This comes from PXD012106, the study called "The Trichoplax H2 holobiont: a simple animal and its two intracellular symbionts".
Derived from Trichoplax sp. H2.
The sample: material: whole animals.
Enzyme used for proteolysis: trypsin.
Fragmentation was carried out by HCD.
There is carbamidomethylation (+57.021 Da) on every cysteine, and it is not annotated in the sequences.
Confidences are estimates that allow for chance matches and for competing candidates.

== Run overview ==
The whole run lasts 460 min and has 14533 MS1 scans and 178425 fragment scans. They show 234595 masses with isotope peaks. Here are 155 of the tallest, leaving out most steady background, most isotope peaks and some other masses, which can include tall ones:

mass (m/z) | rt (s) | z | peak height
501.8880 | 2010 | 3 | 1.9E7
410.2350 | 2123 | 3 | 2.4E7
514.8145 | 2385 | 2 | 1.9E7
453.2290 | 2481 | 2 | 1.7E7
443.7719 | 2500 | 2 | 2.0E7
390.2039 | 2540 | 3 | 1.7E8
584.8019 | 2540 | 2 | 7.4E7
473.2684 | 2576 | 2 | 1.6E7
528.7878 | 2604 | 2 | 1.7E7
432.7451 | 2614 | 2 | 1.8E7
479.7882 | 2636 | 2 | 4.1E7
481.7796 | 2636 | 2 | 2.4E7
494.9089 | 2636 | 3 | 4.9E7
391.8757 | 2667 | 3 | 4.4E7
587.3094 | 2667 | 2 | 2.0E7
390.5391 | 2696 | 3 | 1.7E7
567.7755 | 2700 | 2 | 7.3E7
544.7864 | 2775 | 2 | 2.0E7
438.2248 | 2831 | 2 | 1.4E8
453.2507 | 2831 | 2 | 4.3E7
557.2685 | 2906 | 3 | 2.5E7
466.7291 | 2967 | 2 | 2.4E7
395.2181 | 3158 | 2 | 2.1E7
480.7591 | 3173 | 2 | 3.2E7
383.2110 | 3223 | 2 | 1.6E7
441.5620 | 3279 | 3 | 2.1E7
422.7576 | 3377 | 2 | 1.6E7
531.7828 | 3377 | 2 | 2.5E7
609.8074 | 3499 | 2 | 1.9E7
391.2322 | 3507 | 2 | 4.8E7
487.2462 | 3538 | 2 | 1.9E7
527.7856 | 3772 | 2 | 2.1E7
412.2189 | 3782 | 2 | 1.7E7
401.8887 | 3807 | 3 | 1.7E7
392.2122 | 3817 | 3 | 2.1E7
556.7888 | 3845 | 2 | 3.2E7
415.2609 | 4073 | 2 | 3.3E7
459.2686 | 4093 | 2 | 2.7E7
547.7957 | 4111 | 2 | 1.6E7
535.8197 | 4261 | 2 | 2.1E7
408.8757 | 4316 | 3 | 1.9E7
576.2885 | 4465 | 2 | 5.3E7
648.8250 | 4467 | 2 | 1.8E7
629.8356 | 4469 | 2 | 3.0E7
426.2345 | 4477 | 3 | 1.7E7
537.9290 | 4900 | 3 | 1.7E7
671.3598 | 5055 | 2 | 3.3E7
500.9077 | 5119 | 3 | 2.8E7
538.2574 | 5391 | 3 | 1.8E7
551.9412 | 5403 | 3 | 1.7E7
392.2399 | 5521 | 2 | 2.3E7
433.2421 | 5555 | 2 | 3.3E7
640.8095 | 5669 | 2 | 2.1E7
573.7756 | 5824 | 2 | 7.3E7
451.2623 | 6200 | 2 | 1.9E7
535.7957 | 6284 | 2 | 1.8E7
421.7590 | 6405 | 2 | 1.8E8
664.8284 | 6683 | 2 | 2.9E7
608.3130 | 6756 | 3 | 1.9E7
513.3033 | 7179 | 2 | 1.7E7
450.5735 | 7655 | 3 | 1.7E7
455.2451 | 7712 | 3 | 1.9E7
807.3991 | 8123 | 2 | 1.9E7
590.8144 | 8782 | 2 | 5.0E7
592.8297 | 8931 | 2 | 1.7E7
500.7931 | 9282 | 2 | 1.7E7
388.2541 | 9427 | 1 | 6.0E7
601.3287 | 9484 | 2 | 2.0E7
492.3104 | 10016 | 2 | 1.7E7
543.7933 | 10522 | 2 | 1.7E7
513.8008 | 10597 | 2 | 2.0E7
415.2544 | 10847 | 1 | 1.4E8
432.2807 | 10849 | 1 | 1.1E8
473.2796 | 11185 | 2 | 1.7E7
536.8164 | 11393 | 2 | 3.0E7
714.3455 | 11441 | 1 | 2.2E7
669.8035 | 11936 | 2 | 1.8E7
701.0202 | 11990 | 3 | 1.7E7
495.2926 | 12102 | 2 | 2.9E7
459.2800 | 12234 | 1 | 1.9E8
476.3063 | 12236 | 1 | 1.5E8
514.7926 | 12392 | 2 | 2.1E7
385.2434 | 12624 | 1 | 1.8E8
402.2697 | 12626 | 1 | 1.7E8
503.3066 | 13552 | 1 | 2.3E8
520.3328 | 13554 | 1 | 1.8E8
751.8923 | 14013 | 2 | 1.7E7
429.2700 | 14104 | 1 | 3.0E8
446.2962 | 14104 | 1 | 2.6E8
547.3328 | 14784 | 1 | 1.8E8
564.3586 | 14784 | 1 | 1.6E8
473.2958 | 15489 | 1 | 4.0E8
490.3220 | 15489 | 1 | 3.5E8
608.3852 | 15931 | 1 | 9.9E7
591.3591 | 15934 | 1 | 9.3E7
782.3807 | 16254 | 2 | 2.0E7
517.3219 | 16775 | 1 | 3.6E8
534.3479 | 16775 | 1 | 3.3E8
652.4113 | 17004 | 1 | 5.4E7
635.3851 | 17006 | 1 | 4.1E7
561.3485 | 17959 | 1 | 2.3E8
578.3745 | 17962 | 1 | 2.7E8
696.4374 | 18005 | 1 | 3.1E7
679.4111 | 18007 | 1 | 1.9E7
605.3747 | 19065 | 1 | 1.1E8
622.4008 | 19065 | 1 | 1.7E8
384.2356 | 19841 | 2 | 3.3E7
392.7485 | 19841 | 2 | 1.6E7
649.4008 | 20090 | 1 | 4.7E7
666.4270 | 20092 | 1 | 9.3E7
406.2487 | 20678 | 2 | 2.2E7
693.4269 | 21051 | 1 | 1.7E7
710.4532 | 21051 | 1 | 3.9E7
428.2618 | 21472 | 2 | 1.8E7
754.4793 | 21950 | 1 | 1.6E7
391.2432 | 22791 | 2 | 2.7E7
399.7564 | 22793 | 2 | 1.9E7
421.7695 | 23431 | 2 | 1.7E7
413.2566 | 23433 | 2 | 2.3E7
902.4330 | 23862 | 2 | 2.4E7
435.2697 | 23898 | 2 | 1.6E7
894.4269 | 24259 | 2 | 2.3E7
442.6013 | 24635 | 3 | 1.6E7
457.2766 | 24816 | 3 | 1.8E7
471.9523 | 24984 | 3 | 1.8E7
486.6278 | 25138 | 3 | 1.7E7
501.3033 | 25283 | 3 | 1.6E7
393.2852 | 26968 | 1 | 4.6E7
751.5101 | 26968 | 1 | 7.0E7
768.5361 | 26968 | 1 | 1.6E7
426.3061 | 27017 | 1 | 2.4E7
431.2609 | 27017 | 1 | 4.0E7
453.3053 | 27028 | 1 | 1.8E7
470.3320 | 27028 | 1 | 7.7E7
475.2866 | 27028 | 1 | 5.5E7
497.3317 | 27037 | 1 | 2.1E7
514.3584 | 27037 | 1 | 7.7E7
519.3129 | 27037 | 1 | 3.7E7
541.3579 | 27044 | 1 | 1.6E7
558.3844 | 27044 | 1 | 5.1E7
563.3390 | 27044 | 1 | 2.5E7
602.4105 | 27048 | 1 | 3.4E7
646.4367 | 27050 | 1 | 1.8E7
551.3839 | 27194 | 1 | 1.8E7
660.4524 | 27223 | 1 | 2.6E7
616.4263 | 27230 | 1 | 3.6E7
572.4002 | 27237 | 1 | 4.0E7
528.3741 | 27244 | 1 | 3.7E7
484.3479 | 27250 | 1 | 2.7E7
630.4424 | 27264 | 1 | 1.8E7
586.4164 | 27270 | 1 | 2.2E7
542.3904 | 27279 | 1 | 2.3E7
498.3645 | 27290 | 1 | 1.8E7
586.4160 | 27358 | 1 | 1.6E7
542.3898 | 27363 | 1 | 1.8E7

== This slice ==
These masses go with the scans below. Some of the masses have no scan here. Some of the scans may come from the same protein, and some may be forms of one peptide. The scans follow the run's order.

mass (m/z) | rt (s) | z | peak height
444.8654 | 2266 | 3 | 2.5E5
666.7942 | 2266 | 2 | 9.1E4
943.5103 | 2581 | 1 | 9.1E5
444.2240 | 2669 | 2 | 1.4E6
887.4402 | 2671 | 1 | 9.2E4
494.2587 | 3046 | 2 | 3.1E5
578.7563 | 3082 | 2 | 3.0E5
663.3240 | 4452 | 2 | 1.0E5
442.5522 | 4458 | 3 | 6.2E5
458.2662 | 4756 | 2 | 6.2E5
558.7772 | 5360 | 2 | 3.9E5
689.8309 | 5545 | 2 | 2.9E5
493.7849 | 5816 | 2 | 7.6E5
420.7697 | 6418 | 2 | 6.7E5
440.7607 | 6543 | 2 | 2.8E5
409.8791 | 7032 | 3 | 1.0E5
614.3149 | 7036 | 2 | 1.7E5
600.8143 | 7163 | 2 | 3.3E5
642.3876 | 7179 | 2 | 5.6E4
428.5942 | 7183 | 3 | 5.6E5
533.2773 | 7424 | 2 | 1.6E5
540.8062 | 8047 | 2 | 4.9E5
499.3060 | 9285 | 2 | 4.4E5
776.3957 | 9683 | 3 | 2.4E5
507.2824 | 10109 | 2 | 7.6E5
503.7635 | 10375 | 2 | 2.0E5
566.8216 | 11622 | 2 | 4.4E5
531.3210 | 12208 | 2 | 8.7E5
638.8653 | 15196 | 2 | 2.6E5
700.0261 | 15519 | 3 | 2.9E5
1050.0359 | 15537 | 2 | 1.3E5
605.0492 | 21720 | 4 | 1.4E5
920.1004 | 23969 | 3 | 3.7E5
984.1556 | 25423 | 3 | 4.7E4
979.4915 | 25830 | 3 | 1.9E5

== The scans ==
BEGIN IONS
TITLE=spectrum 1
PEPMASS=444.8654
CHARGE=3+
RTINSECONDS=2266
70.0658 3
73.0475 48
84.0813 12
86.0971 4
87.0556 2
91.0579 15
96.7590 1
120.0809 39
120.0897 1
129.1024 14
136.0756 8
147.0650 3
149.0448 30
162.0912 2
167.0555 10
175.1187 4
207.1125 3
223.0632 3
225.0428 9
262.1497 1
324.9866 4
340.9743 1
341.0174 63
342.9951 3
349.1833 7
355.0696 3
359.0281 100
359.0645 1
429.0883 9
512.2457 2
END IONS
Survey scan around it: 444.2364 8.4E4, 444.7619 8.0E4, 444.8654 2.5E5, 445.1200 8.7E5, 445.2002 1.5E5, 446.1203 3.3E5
Sequences that fit: {"FSNKDDNYSSR": "90%"}
Interpreted peaks:
y1: 175.12
y2: 262.15
y3: 349.18
y4: 512.25
a2: 207.11
imm. K-17: 84.08
imm. N: 87.06
imm. F: 120.08
imm. Y: 136.08

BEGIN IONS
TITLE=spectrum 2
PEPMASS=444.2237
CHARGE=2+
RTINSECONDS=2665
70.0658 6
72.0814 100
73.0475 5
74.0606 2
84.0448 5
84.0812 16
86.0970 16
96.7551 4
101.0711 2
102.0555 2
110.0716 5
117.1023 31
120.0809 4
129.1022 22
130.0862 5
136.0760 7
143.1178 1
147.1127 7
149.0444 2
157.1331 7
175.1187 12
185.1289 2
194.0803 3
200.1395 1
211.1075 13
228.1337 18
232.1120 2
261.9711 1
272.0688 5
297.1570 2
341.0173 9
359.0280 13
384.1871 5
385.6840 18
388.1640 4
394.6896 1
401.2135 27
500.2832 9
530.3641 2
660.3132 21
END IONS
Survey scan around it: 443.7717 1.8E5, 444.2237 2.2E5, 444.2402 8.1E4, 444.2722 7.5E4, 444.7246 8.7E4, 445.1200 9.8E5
Sequences that fit: {"VQCVPER": "98%"}
Interpreted peaks:
y1: 175.12
y3: 401.21
y4: 500.28
y5: 660.31
y6^2+: 394.69
b2: 228.13
b3: 388.16
y3-17: 384.19
y6-18^2+: 385.68
b2-17: 211.11
a2: 200.14
imm. P: 70.07
imm. V: 72.08
imm. E-18: 84.04
imm. Q: 101.07
imm. E: 102.06

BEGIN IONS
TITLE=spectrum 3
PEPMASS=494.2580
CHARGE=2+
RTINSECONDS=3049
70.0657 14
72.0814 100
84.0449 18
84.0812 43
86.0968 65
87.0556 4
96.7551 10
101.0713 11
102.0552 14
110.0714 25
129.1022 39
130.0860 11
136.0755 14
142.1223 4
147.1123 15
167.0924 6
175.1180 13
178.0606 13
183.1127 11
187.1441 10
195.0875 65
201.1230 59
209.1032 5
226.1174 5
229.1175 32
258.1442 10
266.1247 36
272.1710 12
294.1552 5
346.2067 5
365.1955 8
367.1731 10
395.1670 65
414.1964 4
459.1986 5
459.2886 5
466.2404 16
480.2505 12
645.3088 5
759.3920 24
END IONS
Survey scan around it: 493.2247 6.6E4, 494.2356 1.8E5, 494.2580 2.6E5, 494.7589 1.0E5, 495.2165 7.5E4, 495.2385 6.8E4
Sequences that fit: {"VEANDLAQK": "99%"}
Interpreted peaks:
y1: 147.11
y3: 346.21
y4: 459.29
y7: 759.39
b2: 229.12
b4: 414.20
y1-18: 129.10
y1-17: 130.09
y2-17: 258.14
a2: 201.12
imm. V: 72.08
imm. E-18: 84.04
imm. K-17: 84.08
imm. L/I: 86.10
imm. N: 87.06
imm. Q: 101.07
imm. E: 102.06

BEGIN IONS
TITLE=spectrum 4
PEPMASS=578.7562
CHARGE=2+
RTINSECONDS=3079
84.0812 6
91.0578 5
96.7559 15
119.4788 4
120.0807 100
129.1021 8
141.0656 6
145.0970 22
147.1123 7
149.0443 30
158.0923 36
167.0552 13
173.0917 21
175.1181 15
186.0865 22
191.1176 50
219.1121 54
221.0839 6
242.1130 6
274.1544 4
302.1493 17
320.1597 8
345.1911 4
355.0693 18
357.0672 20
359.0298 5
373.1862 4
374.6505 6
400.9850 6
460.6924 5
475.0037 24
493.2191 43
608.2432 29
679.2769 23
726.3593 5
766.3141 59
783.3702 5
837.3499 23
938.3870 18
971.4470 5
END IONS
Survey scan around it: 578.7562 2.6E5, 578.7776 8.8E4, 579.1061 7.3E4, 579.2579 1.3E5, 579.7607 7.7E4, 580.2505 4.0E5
Sequences that fit: {"FATASADGTCR": "99%"}
Interpreted peaks:
y1: 175.12
y4: 493.22
y5: 608.24
y6: 679.28
y7: 766.31
y8: 837.35
y9: 938.39
b2: 219.11
b3: 320.16
y1-17: 158.09
y7-18^2+: 374.65
y9-18^2+: 460.69
b3-18: 302.15
b4-18: 373.19
a2: 191.12
internal AT-28: 145.10
internal AT: 173.09
imm. F: 120.08

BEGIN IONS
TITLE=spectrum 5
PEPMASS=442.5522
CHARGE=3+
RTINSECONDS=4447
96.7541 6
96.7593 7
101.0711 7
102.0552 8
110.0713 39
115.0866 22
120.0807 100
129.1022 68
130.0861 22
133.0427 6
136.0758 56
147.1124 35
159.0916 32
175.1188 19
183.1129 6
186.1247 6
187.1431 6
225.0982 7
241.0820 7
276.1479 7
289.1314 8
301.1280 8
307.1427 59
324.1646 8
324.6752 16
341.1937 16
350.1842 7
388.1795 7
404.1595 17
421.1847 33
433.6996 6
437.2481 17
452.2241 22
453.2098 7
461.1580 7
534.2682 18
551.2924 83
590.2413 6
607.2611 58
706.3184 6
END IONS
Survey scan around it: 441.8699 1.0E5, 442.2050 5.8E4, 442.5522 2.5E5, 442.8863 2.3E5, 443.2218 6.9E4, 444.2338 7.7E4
Sequences that fit: {"VSHLNPAWNCK": "99%"}
Interpreted peaks:
y1: 147.11
y2: 307.14
y3: 421.18
y4: 607.26
y6^2+: 388.18
b3: 324.16
b4: 437.25
b5: 551.29
b5^2+: 276.15
b6^2+: 324.68
y1-18: 129.10
y1-17: 130.09
y2-18: 289.13
y3-17: 404.16
y4-17: 590.24
b5-17: 534.27
internal SH: 225.10
internal WN: 301.13
internal SHLN: 452.22
internal WNC: 461.16
imm. H: 110.07
imm. C(cam): 133.04
imm. W: 159.09

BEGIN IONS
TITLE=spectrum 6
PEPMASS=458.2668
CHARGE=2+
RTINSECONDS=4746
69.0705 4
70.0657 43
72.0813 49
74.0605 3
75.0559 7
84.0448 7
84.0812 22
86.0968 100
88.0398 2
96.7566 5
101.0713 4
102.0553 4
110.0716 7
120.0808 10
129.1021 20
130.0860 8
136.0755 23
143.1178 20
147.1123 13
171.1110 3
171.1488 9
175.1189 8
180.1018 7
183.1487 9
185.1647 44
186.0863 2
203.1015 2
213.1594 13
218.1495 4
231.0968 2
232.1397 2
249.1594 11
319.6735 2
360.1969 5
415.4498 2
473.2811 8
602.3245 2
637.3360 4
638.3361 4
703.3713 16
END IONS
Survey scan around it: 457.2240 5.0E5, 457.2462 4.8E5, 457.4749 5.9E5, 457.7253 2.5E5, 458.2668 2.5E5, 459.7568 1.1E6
Sequences that fit: {"VITEIANR": "99%"}
Interpreted peaks:
y1: 175.12
y3: 360.20
y4: 473.28
y5: 602.32
y6: 703.37
b2: 213.16
a2: 185.16
internal AN: 186.09
internal TE-28: 203.10
internal TE: 231.10
imm. V: 72.08
imm. T: 74.06
imm. E-18: 84.04
imm. L/I: 86.10
imm. E: 102.06

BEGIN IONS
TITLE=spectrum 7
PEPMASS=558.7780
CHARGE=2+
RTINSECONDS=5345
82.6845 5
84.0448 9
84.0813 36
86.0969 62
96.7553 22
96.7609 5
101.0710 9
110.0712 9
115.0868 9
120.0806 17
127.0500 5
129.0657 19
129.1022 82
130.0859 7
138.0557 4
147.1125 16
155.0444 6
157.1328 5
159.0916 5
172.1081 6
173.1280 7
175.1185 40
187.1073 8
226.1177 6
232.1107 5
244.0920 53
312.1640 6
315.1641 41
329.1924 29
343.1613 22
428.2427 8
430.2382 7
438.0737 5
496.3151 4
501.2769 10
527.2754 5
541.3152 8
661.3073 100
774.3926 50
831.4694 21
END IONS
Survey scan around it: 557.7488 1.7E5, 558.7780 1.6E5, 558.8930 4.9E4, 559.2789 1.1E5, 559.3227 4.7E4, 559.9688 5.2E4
Sequences that fit: {"GADVICATPGR": "99%"}
Interpreted peaks:
y1: 175.12
y3: 329.19
y4: 430.24
y5: 501.28
y6: 661.31
y7: 774.39
b2: 129.07
b3: 244.09
b4: 343.16
y3-17: 312.16
a2: 101.07
a4: 315.16
imm. L/I: 86.10

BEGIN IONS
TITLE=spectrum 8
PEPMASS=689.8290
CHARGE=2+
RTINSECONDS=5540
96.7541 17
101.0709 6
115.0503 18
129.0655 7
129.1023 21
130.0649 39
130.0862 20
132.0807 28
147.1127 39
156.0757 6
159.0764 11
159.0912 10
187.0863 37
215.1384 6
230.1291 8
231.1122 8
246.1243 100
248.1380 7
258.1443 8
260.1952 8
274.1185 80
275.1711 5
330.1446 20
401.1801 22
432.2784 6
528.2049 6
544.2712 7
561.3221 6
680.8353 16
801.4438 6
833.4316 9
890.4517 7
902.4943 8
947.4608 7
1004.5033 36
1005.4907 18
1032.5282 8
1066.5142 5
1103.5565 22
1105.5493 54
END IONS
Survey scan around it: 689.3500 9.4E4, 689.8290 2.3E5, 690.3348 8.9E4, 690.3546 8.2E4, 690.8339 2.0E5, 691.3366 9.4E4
Sequences that fit: {"SWTGNSNAEATIK": "90%"}
Interpreted peaks:
y1: 147.11
y2: 260.20
y4: 432.28
y5: 561.32
y8: 833.43
y9: 947.46
y10: 1004.50
y11: 1105.55
b2: 274.12
y1-18: 129.10
y1-17: 130.09
y11-18^2+: 544.27
a2: 246.12
p-18^2+: 680.84
internal TG: 159.08
internal TI: 215.14
imm. W: 159.09

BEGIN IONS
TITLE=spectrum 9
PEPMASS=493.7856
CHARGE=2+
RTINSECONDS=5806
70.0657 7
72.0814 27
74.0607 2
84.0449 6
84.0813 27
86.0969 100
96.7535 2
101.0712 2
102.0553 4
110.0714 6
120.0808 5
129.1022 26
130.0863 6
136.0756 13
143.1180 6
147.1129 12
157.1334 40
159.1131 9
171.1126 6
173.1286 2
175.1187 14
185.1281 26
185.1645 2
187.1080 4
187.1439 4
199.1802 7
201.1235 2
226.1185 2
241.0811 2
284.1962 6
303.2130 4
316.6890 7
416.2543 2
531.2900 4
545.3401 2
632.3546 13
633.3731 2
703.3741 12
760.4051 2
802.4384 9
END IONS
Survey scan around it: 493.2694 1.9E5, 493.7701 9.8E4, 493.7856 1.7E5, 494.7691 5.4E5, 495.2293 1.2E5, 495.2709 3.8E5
Sequences that fit: {"AIVATDVAAR": "99%"}
Interpreted peaks:
y1: 175.12
y4: 416.25
y5: 531.29
y7: 703.37
y8: 802.44
b2: 185.13
b3: 284.20
a2: 157.13
internal VA-28: 143.12
internal VA: 171.11
imm. V: 72.08
imm. T: 74.06
imm. L/I: 86.10

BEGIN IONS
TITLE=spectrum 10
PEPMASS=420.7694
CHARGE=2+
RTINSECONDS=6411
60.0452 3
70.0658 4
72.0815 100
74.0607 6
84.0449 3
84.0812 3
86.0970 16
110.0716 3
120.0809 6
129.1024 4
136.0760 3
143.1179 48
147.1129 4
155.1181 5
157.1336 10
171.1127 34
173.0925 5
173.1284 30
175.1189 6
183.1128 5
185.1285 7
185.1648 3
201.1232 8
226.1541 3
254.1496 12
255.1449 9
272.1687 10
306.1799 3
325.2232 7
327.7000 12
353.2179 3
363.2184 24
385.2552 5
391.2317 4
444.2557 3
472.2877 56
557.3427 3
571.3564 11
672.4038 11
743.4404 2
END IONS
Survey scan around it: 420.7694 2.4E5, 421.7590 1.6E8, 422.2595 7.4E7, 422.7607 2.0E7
Sequences that fit: {"AIVIAPTR": "95%"}
Interpreted peaks:
y1: 175.12
y4: 444.26
y5: 557.34
y7^2+: 385.26
b2: 185.13
a2: 157.13
imm. P: 70.07
imm. V: 72.08
imm. T: 74.06
imm. L/I: 86.10
Probable co-eluting peptide: VATVSLPR [z=2] - b2 171.11, y4 472.29, y5 571.36, y6 672.40, y7 743.44

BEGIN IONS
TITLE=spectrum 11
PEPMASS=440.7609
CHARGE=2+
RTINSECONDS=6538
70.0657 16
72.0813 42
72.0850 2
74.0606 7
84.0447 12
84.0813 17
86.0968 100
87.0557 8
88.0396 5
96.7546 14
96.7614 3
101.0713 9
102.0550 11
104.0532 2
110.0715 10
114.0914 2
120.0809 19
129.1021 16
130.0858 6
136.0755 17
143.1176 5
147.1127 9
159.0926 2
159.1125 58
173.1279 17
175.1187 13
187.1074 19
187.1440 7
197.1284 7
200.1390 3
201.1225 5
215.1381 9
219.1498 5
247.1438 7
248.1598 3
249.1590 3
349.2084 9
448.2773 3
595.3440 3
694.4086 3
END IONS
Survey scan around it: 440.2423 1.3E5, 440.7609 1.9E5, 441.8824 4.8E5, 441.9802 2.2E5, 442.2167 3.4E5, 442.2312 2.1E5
Sequences that fit: {"SVVFVTTK": "99%"}
Interpreted peaks:
y1: 147.11
y2: 248.16
y3: 349.21
y4: 448.28
y5: 595.34
y6: 694.41
b2: 187.11
y1-18: 129.10
y1-17: 130.09
a2: 159.11
imm. V: 72.08
imm. T: 74.06
imm. K-17: 84.08
imm. F: 120.08

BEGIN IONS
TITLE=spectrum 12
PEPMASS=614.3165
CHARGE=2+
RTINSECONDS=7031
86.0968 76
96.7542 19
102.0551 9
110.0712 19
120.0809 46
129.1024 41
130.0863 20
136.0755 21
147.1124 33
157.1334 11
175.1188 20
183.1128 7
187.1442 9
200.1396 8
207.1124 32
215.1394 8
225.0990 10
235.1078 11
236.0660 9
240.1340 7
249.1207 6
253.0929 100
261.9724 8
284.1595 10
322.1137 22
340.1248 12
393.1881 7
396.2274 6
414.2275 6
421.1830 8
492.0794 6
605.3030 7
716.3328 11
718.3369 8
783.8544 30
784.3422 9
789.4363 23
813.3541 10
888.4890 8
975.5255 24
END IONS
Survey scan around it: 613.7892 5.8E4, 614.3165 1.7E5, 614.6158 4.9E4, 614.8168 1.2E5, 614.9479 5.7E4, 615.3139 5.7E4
Sequences that fit: {"DHSVIESALEK": "90%"}
Interpreted peaks:
y1: 147.11
y7: 789.44
y9: 975.53
b2: 253.09
b3: 340.12
y1-18: 129.10
y1-17: 130.09
b3-18: 322.11
b4-18: 421.18
a2: 225.10
p-18^2+: 605.30
imm. L/I: 86.10
imm. E: 102.06
imm. H: 110.07

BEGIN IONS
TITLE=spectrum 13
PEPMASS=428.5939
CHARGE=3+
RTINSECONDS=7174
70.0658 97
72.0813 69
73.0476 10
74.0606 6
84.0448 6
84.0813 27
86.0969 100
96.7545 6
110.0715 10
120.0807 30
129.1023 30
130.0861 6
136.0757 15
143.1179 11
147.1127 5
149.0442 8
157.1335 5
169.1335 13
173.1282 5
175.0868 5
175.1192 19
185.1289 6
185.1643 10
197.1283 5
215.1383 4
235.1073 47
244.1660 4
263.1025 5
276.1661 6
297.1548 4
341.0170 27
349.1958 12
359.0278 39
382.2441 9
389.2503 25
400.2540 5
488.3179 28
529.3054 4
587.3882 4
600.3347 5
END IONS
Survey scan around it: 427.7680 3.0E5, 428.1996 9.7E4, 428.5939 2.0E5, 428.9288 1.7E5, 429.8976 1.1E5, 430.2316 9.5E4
Sequences that fit: {"TGKIEAPVVITR": "99%"}
Interpreted peaks:
y1: 175.12
y2: 276.17
y3: 389.25
y4: 488.32
y5: 587.39
b4: 400.25
b5: 529.31
b6: 600.33
b7^2+: 349.20
b4-18: 382.24
a1: 74.06
internal PV-28: 169.13
internal PV: 197.13
internal IT: 215.14
imm. P: 70.07
imm. V: 72.08
imm. E-18: 84.04
imm. K-17: 84.08
imm. L/I: 86.10

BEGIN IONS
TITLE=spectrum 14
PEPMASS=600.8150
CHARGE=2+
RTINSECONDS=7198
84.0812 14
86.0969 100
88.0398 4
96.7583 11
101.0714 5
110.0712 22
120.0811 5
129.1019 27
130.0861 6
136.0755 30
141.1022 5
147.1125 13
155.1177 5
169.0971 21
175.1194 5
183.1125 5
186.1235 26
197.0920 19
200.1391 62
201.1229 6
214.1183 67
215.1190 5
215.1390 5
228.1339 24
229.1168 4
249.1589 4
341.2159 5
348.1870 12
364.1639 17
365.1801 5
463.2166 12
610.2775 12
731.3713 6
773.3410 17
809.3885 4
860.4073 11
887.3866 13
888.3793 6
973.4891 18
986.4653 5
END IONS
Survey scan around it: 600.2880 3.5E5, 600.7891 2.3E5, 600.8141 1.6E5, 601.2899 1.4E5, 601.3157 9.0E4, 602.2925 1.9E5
Sequences that fit: {"NIIEEEGIQR": "90%"}
Interpreted peaks:
y1: 175.12
y6: 731.37
y7: 860.41
y8: 973.49
b2: 228.13
b3: 341.22
a2: 200.14
imm. L/I: 86.10
imm. Q: 101.07

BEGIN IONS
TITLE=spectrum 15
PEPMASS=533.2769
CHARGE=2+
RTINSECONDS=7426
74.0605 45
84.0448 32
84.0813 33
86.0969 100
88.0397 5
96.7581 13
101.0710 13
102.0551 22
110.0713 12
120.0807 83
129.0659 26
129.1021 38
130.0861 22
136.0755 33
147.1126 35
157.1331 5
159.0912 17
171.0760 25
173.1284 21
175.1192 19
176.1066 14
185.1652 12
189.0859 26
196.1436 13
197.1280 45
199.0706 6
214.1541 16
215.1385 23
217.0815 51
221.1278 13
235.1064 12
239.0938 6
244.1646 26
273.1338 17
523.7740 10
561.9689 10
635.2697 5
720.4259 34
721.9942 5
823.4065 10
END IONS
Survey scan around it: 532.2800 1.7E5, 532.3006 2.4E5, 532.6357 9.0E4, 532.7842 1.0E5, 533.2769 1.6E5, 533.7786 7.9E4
Sequences that fit: {"TDEPYTLVK": "90%"}
Interpreted peaks:
y1: 147.11
y6: 720.43
b2: 217.08
y1-18: 129.10
y1-17: 130.09
b2-18: 199.07
a1: 74.06
a2: 189.09
imm. E-18: 84.04
imm. K-17: 84.08
imm. L/I: 86.10
imm. D: 88.04
imm. E: 102.06
imm. Y: 136.08

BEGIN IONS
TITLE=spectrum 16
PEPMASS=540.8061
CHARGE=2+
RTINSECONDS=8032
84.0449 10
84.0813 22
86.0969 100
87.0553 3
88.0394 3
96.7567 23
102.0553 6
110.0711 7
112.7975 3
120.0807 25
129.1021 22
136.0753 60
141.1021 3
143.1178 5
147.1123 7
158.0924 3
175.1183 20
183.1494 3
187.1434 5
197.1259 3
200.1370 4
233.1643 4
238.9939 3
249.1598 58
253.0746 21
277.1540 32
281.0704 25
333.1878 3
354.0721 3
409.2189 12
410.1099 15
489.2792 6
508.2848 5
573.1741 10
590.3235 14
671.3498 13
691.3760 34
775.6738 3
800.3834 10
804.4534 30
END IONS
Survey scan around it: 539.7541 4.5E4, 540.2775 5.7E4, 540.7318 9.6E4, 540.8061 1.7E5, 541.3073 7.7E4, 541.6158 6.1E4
Sequences that fit: {"YLITTGVSAR": "99%"}
Interpreted peaks:
y1: 175.12
y3: 333.19
y5: 489.28
y6: 590.32
y7: 691.38
y8: 804.45
b2: 277.15
y1-17: 158.09
a2: 249.16
imm. L/I: 86.10
imm. Y: 136.08

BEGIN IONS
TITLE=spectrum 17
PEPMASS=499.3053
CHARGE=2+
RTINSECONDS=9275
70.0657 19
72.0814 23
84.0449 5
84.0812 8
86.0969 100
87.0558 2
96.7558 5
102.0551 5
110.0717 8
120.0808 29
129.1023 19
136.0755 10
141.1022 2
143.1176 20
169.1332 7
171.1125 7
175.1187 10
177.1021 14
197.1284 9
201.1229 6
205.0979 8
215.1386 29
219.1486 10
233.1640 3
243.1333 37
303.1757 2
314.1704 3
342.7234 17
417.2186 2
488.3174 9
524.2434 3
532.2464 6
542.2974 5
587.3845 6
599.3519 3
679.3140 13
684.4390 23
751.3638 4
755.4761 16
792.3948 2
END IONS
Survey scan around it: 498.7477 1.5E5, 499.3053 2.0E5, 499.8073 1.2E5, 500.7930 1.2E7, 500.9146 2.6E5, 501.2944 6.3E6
Compared with scan 13, this peptide measures about 286.16 Da lighter. The peaks in common include that scan's y1, y4 and y5. Shifted by that mass: scan 13's b6 to 314.17 (b3 here).
Sequences that fit: {"IEAPVVITR": "99%"}
Interpreted peaks:
y1: 175.12
y4: 488.32
y5: 587.38
y6: 684.44
y6^2+: 342.72
y7: 755.48
b2: 243.13
b3: 314.17
a2: 215.14
internal PV-28: 169.13
internal PV: 197.13
imm. P: 70.07
imm. V: 72.08
imm. E-18: 84.04
imm. L/I: 86.10
imm. E: 102.06

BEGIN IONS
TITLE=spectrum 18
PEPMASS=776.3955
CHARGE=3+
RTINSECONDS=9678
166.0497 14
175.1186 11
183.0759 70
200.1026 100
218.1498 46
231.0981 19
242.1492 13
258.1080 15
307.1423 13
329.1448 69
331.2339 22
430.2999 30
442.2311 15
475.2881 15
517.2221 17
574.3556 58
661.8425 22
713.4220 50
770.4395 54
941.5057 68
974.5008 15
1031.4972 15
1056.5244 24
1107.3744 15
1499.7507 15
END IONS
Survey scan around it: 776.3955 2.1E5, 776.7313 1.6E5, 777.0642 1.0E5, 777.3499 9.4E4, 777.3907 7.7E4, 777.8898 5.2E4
Sequences that fit: {"AQELLQKEETTDGNGPADVLAK": "90%"}
Interpreted peaks:
y2: 218.15
y3: 331.23
y4: 430.30
y7: 713.42
y8: 770.44
y10: 941.51
y11: 1056.52
b2: 200.10
b3: 329.14
b4: 442.23
b2-17: 183.08
internal ET: 231.10
internal LQ: 242.15
internal QE: 258.11

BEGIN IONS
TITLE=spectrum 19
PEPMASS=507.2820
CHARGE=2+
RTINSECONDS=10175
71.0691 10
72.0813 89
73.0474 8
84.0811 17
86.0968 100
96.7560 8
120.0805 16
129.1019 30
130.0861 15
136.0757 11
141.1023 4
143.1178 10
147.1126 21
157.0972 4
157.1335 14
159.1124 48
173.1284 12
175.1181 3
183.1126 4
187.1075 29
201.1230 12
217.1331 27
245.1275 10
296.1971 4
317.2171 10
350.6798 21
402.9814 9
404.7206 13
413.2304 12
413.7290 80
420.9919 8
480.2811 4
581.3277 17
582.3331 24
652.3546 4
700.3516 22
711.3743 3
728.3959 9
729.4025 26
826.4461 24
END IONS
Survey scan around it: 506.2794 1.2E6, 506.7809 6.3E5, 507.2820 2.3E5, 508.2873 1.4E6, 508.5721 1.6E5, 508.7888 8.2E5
Sequences that fit: {"LSLPQNWR": "85%"}
Interpreted peaks:
y1: 175.12
y5: 700.35
y5^2+: 350.68
b2: 201.12
b2-18: 183.11
b3-18: 296.20
a2: 173.13
imm. L/I: 86.10
Probable co-eluting peptide: VSPFTYGLK [z=2] - y1 147.11, b2 187.11, y3 317.22, y4 480.28, y5 581.33, y6 728.40

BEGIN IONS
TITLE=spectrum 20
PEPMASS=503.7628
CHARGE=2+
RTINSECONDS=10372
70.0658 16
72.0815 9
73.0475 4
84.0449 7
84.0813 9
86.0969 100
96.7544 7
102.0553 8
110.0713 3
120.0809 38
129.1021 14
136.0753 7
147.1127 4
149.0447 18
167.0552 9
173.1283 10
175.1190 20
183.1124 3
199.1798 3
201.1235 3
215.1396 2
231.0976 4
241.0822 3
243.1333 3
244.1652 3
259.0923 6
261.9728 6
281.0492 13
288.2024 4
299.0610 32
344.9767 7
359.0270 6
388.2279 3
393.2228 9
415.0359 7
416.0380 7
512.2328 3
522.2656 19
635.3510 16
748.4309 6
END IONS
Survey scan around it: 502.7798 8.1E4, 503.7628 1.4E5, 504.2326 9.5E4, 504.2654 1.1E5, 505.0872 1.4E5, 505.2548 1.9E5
Sequences that fit: {"EEIIEAFR": "85%"}
Interpreted peaks:
y1: 175.12
y3: 393.22
y4: 522.27
y5: 635.35
y6: 748.43
b2: 259.09
b2-18: 241.08
a1: 102.06
a2: 231.10
internal EI-28: 215.14
internal EI: 243.13
imm. E-18: 84.04
imm. L/I: 86.10
imm. F: 120.08

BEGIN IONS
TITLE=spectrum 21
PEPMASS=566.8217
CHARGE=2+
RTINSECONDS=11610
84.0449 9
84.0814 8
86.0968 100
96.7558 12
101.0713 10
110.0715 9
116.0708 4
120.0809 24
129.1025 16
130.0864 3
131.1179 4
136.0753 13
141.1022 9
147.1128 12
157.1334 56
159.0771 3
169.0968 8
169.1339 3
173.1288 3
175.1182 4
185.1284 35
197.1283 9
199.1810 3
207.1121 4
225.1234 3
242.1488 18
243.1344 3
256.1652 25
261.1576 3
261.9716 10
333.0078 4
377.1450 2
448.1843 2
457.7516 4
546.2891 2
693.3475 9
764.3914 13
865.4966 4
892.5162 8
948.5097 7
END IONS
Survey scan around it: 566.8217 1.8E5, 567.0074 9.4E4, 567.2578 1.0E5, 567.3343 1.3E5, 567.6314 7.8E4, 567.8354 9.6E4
Sequences that fit: {"AIALAFNDAVK": "99%"}
Interpreted peaks:
y1: 147.11
y5: 546.29
y7: 764.39
y9: 948.51
b2: 185.13
b3: 256.17
y1-18: 129.10
y1-17: 130.09
a2: 157.13
internal FND: 377.15
internal AFND: 448.18
imm. K-17: 84.08
imm. L/I: 86.10
imm. F: 120.08

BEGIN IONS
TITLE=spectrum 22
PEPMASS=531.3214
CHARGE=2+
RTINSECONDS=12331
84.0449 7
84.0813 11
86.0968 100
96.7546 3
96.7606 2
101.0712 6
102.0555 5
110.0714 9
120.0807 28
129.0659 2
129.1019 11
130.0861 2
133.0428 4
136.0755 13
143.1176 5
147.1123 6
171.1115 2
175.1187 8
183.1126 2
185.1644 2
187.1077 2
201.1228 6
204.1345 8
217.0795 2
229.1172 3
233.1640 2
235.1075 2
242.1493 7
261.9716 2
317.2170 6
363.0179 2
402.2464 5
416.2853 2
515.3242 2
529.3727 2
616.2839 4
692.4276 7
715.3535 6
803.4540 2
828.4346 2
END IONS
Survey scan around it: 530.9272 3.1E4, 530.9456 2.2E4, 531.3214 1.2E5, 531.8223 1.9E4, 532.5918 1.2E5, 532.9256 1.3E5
Sequences that fit: {"AGLQYLVIGK": "99%"}
Interpreted peaks:
y1: 147.11
y2: 204.13
y3: 317.22
y4: 416.29
y5: 529.37
y6: 692.43
b2: 129.07
b3: 242.15
y1-18: 129.10
y1-17: 130.09
y2-17: 187.11
y7-17: 803.45
a2: 101.07
internal GL-28: 143.12
internal GL: 171.11
imm. Q-17: 84.04
imm. K-17: 84.08
imm. L/I: 86.10
imm. Y: 136.08

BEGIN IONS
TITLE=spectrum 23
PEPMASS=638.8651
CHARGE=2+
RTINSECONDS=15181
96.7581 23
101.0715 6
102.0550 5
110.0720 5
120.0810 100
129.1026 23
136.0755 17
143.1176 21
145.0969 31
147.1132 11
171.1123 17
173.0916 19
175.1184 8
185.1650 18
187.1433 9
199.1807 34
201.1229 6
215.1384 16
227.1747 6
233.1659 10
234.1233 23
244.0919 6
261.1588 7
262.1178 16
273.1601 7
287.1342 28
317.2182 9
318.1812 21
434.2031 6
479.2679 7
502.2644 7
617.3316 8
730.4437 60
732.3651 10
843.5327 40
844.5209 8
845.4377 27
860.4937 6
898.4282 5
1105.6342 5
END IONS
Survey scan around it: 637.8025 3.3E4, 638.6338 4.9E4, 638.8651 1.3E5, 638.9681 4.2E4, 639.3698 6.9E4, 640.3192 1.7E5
Sequences that fit: {"TANFLGSGVLGLK": "99%"}
Interpreted peaks:
y1: 147.11
y3: 317.22
y8: 730.44
y9: 843.53
b2: 173.09
b3: 287.13
b4: 434.20
y1-18: 129.10
a2: 145.10
internal LG-28: 143.12
internal LG: 171.11
internal FL-28: 233.17
internal NF-28: 234.12
internal FL: 261.16
internal NF: 262.12
internal FLG: 318.18
imm. F: 120.08

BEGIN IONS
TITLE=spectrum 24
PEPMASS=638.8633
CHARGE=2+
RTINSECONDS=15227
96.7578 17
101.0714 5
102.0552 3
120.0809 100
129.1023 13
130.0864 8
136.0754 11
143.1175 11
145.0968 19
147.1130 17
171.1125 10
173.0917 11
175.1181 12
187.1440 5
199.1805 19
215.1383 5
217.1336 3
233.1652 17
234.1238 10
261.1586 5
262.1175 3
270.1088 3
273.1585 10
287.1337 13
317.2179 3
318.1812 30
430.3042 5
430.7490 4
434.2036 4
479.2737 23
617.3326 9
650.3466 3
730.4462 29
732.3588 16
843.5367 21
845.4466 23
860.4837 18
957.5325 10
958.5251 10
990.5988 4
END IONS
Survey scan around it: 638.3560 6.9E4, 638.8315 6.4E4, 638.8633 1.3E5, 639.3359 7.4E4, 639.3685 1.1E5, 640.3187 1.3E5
The same precursor as scan 23. The peaks in common include that scan's b2, b3, b4, y1, y3, y8 and y9.
Sequences that fit: {"TANFLGSGVLGLK": "90%"}
Interpreted peaks:
y1: 147.11
y3: 317.22
y4: 430.30
y8: 730.45
y9: 843.54
y10: 990.60
b2: 173.09
b3: 287.13
b4: 434.20
y1-18: 129.10
y1-17: 130.09
b3-17: 270.11
a2: 145.10
internal FL-28: 233.17
internal NF-28: 234.12
internal FL: 261.16
internal NF: 262.12
imm. F: 120.08
Probable co-eluting peptide: GLFIIDGNGTLR [z=2] - b2 171.11, y1 175.12, b3 318.18, y6 617.33, y7 732.36, y8 845.45

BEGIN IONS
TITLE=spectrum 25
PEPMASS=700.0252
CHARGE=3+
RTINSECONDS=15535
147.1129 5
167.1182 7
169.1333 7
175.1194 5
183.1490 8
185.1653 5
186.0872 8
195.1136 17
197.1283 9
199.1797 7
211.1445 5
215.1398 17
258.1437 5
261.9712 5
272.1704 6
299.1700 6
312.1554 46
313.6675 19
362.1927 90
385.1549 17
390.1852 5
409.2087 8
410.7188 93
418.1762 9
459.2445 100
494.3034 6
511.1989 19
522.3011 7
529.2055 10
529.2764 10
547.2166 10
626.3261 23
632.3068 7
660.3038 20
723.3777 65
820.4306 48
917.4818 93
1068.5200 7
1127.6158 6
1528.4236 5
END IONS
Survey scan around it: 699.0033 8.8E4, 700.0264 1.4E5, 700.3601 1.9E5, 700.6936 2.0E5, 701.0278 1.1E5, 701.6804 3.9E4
Sequences that fit: {"EICSGLPVDPLPPPPPQER": "99%"}
Interpreted peaks:
y1: 175.12
y4: 529.28
y5: 626.33
y5^2+: 313.67
y6: 723.38
y6^2+: 362.19
y7: 820.43
y7^2+: 410.72
y8: 917.48
y8^2+: 459.24
y10: 1127.62
b5: 547.22
b6: 660.30
b3-18: 385.15
b5-18: 529.21
a2: 215.14
a6: 632.31
internal PP-28: 167.12
internal PV-28: 169.13
internal LP-28: 183.15
internal PP: 195.11
internal PV: 197.13
internal LP: 211.14
internal SGL: 258.14
internal PVD: 312.16
internal PVDP: 409.21
internal ICSG: 418.18

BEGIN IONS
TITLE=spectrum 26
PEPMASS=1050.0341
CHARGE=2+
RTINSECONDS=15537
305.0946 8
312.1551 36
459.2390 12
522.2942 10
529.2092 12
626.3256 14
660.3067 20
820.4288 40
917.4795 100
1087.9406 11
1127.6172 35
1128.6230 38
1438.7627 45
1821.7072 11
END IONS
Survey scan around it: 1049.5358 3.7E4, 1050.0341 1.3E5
Sequences that fit: {"EICSGLPVDPLPPPPPQER at M+1": "90%"}
Interpreted peaks:
y5: 626.33
y7: 820.43
y8: 917.48
y10: 1127.62
y13: 1438.76
b6: 660.31
b5-18: 529.21
internal PVD: 312.16
internal PVDPL: 522.29
y10 iso1: 1128.62

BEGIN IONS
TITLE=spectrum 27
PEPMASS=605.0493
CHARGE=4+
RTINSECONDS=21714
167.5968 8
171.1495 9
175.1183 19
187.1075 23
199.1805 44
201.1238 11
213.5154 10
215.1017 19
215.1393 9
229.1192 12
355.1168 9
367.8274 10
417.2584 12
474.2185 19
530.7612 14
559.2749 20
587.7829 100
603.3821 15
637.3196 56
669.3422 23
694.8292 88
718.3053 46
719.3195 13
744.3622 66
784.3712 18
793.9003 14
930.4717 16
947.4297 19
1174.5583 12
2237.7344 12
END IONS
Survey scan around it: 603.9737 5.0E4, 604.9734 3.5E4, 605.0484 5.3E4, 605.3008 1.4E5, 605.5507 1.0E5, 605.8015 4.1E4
Sequences that fit: {"LLDTCDIVVDVGGIYDHDKNR": "99%"}
Interpreted peaks:
y1: 175.12
y3: 417.26
y5: 669.34
y6: 784.37
y7: 947.43
y7^2+: 474.22
y8^2+: 530.76
y9^2+: 559.27
y10: 1174.56
y10^2+: 587.78
y11^2+: 637.32
y12^2+: 694.83
y13^2+: 744.36
y14^2+: 793.90
b6: 718.31
b8: 930.47
a2: 199.18
internal VD-28: 187.11
internal LD-28: 201.12
internal VD: 215.10
internal LD: 229.12

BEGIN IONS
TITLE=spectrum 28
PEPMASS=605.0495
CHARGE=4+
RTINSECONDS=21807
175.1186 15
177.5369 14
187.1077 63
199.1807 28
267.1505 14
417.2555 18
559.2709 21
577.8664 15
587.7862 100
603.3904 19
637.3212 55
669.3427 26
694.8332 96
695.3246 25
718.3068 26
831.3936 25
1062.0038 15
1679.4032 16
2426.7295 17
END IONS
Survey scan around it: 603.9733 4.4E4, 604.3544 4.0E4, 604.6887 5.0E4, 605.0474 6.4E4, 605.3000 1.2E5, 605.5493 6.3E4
Same precursor as scan 27, but 2 min later. Shared peaks include scan 27's b6, y1, y3, y5, y9^2+, y10^2+, y11^2+ and y12^2+.
Sequences that fit: {"LLDTCDIVVDVGGIYDHDKNR": "90%"}
Interpreted peaks:
y1: 175.12
y3: 417.26
y5: 669.34
y9^2+: 559.27
y10^2+: 587.79
y11^2+: 637.32
y12^2+: 694.83
b6: 718.31
b7: 831.39
a2: 199.18

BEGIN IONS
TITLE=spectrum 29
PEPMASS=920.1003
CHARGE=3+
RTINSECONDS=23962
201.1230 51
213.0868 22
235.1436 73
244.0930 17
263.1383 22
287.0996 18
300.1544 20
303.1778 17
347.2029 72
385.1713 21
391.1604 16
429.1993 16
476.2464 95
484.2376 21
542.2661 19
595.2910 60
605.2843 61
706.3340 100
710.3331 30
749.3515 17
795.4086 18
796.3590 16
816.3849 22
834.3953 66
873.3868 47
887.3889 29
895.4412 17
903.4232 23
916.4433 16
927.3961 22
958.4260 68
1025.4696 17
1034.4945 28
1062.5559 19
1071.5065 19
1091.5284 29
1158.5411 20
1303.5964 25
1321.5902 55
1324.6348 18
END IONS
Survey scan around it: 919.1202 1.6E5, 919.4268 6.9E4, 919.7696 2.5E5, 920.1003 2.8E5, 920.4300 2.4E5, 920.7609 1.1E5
Sequences that fit: {"VYENFLEEIDAIDN[+0.9840]GISQTEETAR at M+1": "90%"}
Interpreted peaks:
y3: 347.20
y4: 476.25
y5: 605.28
y6: 706.33
y7: 834.40
y9: 1034.49
y10: 1091.53
y12: 1321.59
b2: 263.14
y7-18: 816.38
y8-18: 903.42
b6-17: 749.35
a2: 235.14
internal IS: 201.12
internal EN: 244.09
internal IDA: 300.15
internal ENF: 391.16
internal EIDA: 429.20

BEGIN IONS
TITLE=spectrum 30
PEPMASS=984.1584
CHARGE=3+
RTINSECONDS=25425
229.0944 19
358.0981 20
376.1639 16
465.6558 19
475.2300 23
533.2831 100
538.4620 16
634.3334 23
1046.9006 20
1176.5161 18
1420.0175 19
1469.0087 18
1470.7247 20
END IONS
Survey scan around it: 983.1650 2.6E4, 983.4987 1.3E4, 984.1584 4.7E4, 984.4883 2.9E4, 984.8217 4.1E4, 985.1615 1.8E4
Sequences that fit: {"NNFVLDDVQLLILDEADEM[+15.9949]LTPNFR": "60%"}
Interpreted peaks:
y4: 533.28
y5: 634.33
b2: 229.09
b3: 376.16
b4: 475.23

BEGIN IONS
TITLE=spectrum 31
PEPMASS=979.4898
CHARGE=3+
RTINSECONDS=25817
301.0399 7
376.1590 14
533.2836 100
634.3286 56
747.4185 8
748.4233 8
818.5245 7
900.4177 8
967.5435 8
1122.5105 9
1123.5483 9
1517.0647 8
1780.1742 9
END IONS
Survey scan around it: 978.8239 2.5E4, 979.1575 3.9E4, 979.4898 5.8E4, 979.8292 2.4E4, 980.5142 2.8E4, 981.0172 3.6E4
Sequences that fit: {"NNFVLDDVQLLILDEADEMLTPNFR at M+2": "60%"}
Interpreted peaks:
y4: 533.28
y5: 634.33
y6: 747.42
y9: 1122.51
b3: 376.16
b8-17: 900.42
y6 iso1: 748.42

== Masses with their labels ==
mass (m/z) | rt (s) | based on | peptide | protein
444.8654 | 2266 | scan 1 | FSNKDDNYSSR | RNA helicase (B3RW01)
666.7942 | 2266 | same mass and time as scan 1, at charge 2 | FSNKDDNYSSR | RNA helicase (B3RW01)
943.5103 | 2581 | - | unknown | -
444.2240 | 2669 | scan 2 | VQCVPER | Uncharacterized protein (B3RLS8)
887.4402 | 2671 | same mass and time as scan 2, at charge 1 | VQCVPER | Uncharacterized protein (B3RLS8)
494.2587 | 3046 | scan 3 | VEANDLAQK | RNA helicase (B3RW01)
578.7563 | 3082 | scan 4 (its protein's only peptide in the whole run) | FATASADGTCR | Dynein assembly factor with WD repeat domains 1 (B3RLL7) (rests on one peptide)
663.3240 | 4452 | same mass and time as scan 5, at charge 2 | VSHLNPAWNCK | Uncharacterized protein (B3RLS8)
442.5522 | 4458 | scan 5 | VSHLNPAWNCK | Uncharacterized protein (B3RLS8)
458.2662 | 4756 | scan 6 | VITEIANR | Uncharacterized protein (B3RLS8)
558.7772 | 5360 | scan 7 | GADVICATPGR | RNA helicase (B3RW01)
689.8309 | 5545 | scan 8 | SWTGNSNAEATIK | Urocanate hydratase (B3S0X0)
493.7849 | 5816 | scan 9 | AIVATDVAAR | RNA helicase (B3RW01)
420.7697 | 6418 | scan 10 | AIVIAPTR | RNA helicase (B3RW01)
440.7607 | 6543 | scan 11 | SVVFVTTK | RNA helicase (B3RW01)
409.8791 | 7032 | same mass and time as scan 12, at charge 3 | DHSVIESALEK | Urocanate hydratase (B3S0X0)
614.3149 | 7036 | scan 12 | DHSVIESALEK | Urocanate hydratase (B3S0X0)
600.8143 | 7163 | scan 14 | NIIEEEGIQR | RNA helicase (B3RW01)
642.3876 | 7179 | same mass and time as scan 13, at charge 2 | TGKIEAPVVITR | Urocanate hydratase (B3S0X0)
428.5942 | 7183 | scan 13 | TGKIEAPVVITR | Urocanate hydratase (B3S0X0)
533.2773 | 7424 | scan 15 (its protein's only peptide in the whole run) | TDEPYTLVK | Protein kinase domain-containing protein (B3S534) (rests on one peptide)
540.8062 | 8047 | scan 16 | YLITTGVSAR | Uncharacterized protein (B3RLS8)
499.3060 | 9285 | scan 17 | IEAPVVITR | Urocanate hydratase (B3S0X0)
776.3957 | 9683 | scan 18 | AQELLQKEETTDGNGPADVLAK | RNA helicase (B3RW01)
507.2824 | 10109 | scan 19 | LSLPQNWR | Uncharacterized protein (B3RLS8)
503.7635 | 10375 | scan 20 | EEIIEAFR | RNA helicase (B3RW01)
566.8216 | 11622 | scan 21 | AIALAFNDAVK | Urocanate hydratase (B3S0X0)
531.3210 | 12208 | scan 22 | AGLQYLVIGK | Uncharacterized protein (B3RPG6)
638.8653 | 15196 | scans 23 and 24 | TANFLGSGVLGLK | Uncharacterized protein (B3RPG6)
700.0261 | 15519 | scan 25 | EICSGLPVDPLPPPPPQER | Urocanate hydratase (B3S0X0)
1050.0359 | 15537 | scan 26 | EICSGLPVDPLPPPPPQER at M+1 | Urocanate hydratase (B3S0X0)
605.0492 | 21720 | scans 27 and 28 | LLDTCDIVVDVGGIYDHDKNR | Uncharacterized protein (B3RLS8)
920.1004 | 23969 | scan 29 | VYENFLEEIDAIDN[+0.9840]GISQTEETAR at M+1 | Uncharacterized protein (B3RLS8)
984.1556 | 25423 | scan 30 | NNFVLDDVQLLILDEADEM[+15.9949]LTPNFR (uncertain) | RNA helicase (B3RW01), if the peptide is right
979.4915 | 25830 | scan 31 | NNFVLDDVQLLILDEADEMLTPNFR at M+2 (uncertain) | RNA helicase (B3RW01), if the peptide is right

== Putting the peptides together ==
- Scans 1, 3, 7, 9, 10, 11, 14, 18 and 20: 9 peptides of RNA helicase (TRIADDRAFT_55837, B3RW01, Trichoplax adhaerens). These scans cover residues 166-173, 211-221, 318-344, 365-372, 378-387, 487-508 and 541-551 of its 651 residues. Scans 30 and 31 may belong here too.
- Scans 2, 5, 6, 16, 19, 27, 28 and 29: 7 peptides of Uncharacterized protein (TRIADDRAFT_52107, B3RLS8, Trichoplax adhaerens). These scans cover residues 54-74, 112-119, 133-177, 271-277 and 285-292 of its 337 residues.
- Scans 8, 12, 13, 17, 21, 25 and 26: 6 peptides of Urocanate hydratase (TRIADDRAFT_36098, B3S0X0, Trichoplax adhaerens). These scans cover residues 6-24, 522-544, 636-648 and 667-677 of its 681 residues.
- Scans 22, 23 and 24: 2 peptides of Uncharacterized protein (TRIADDRAFT_53531, B3RPG6, Trichoplax adhaerens). These scans cover residues 156-165 and 184-196 of its 318 residues.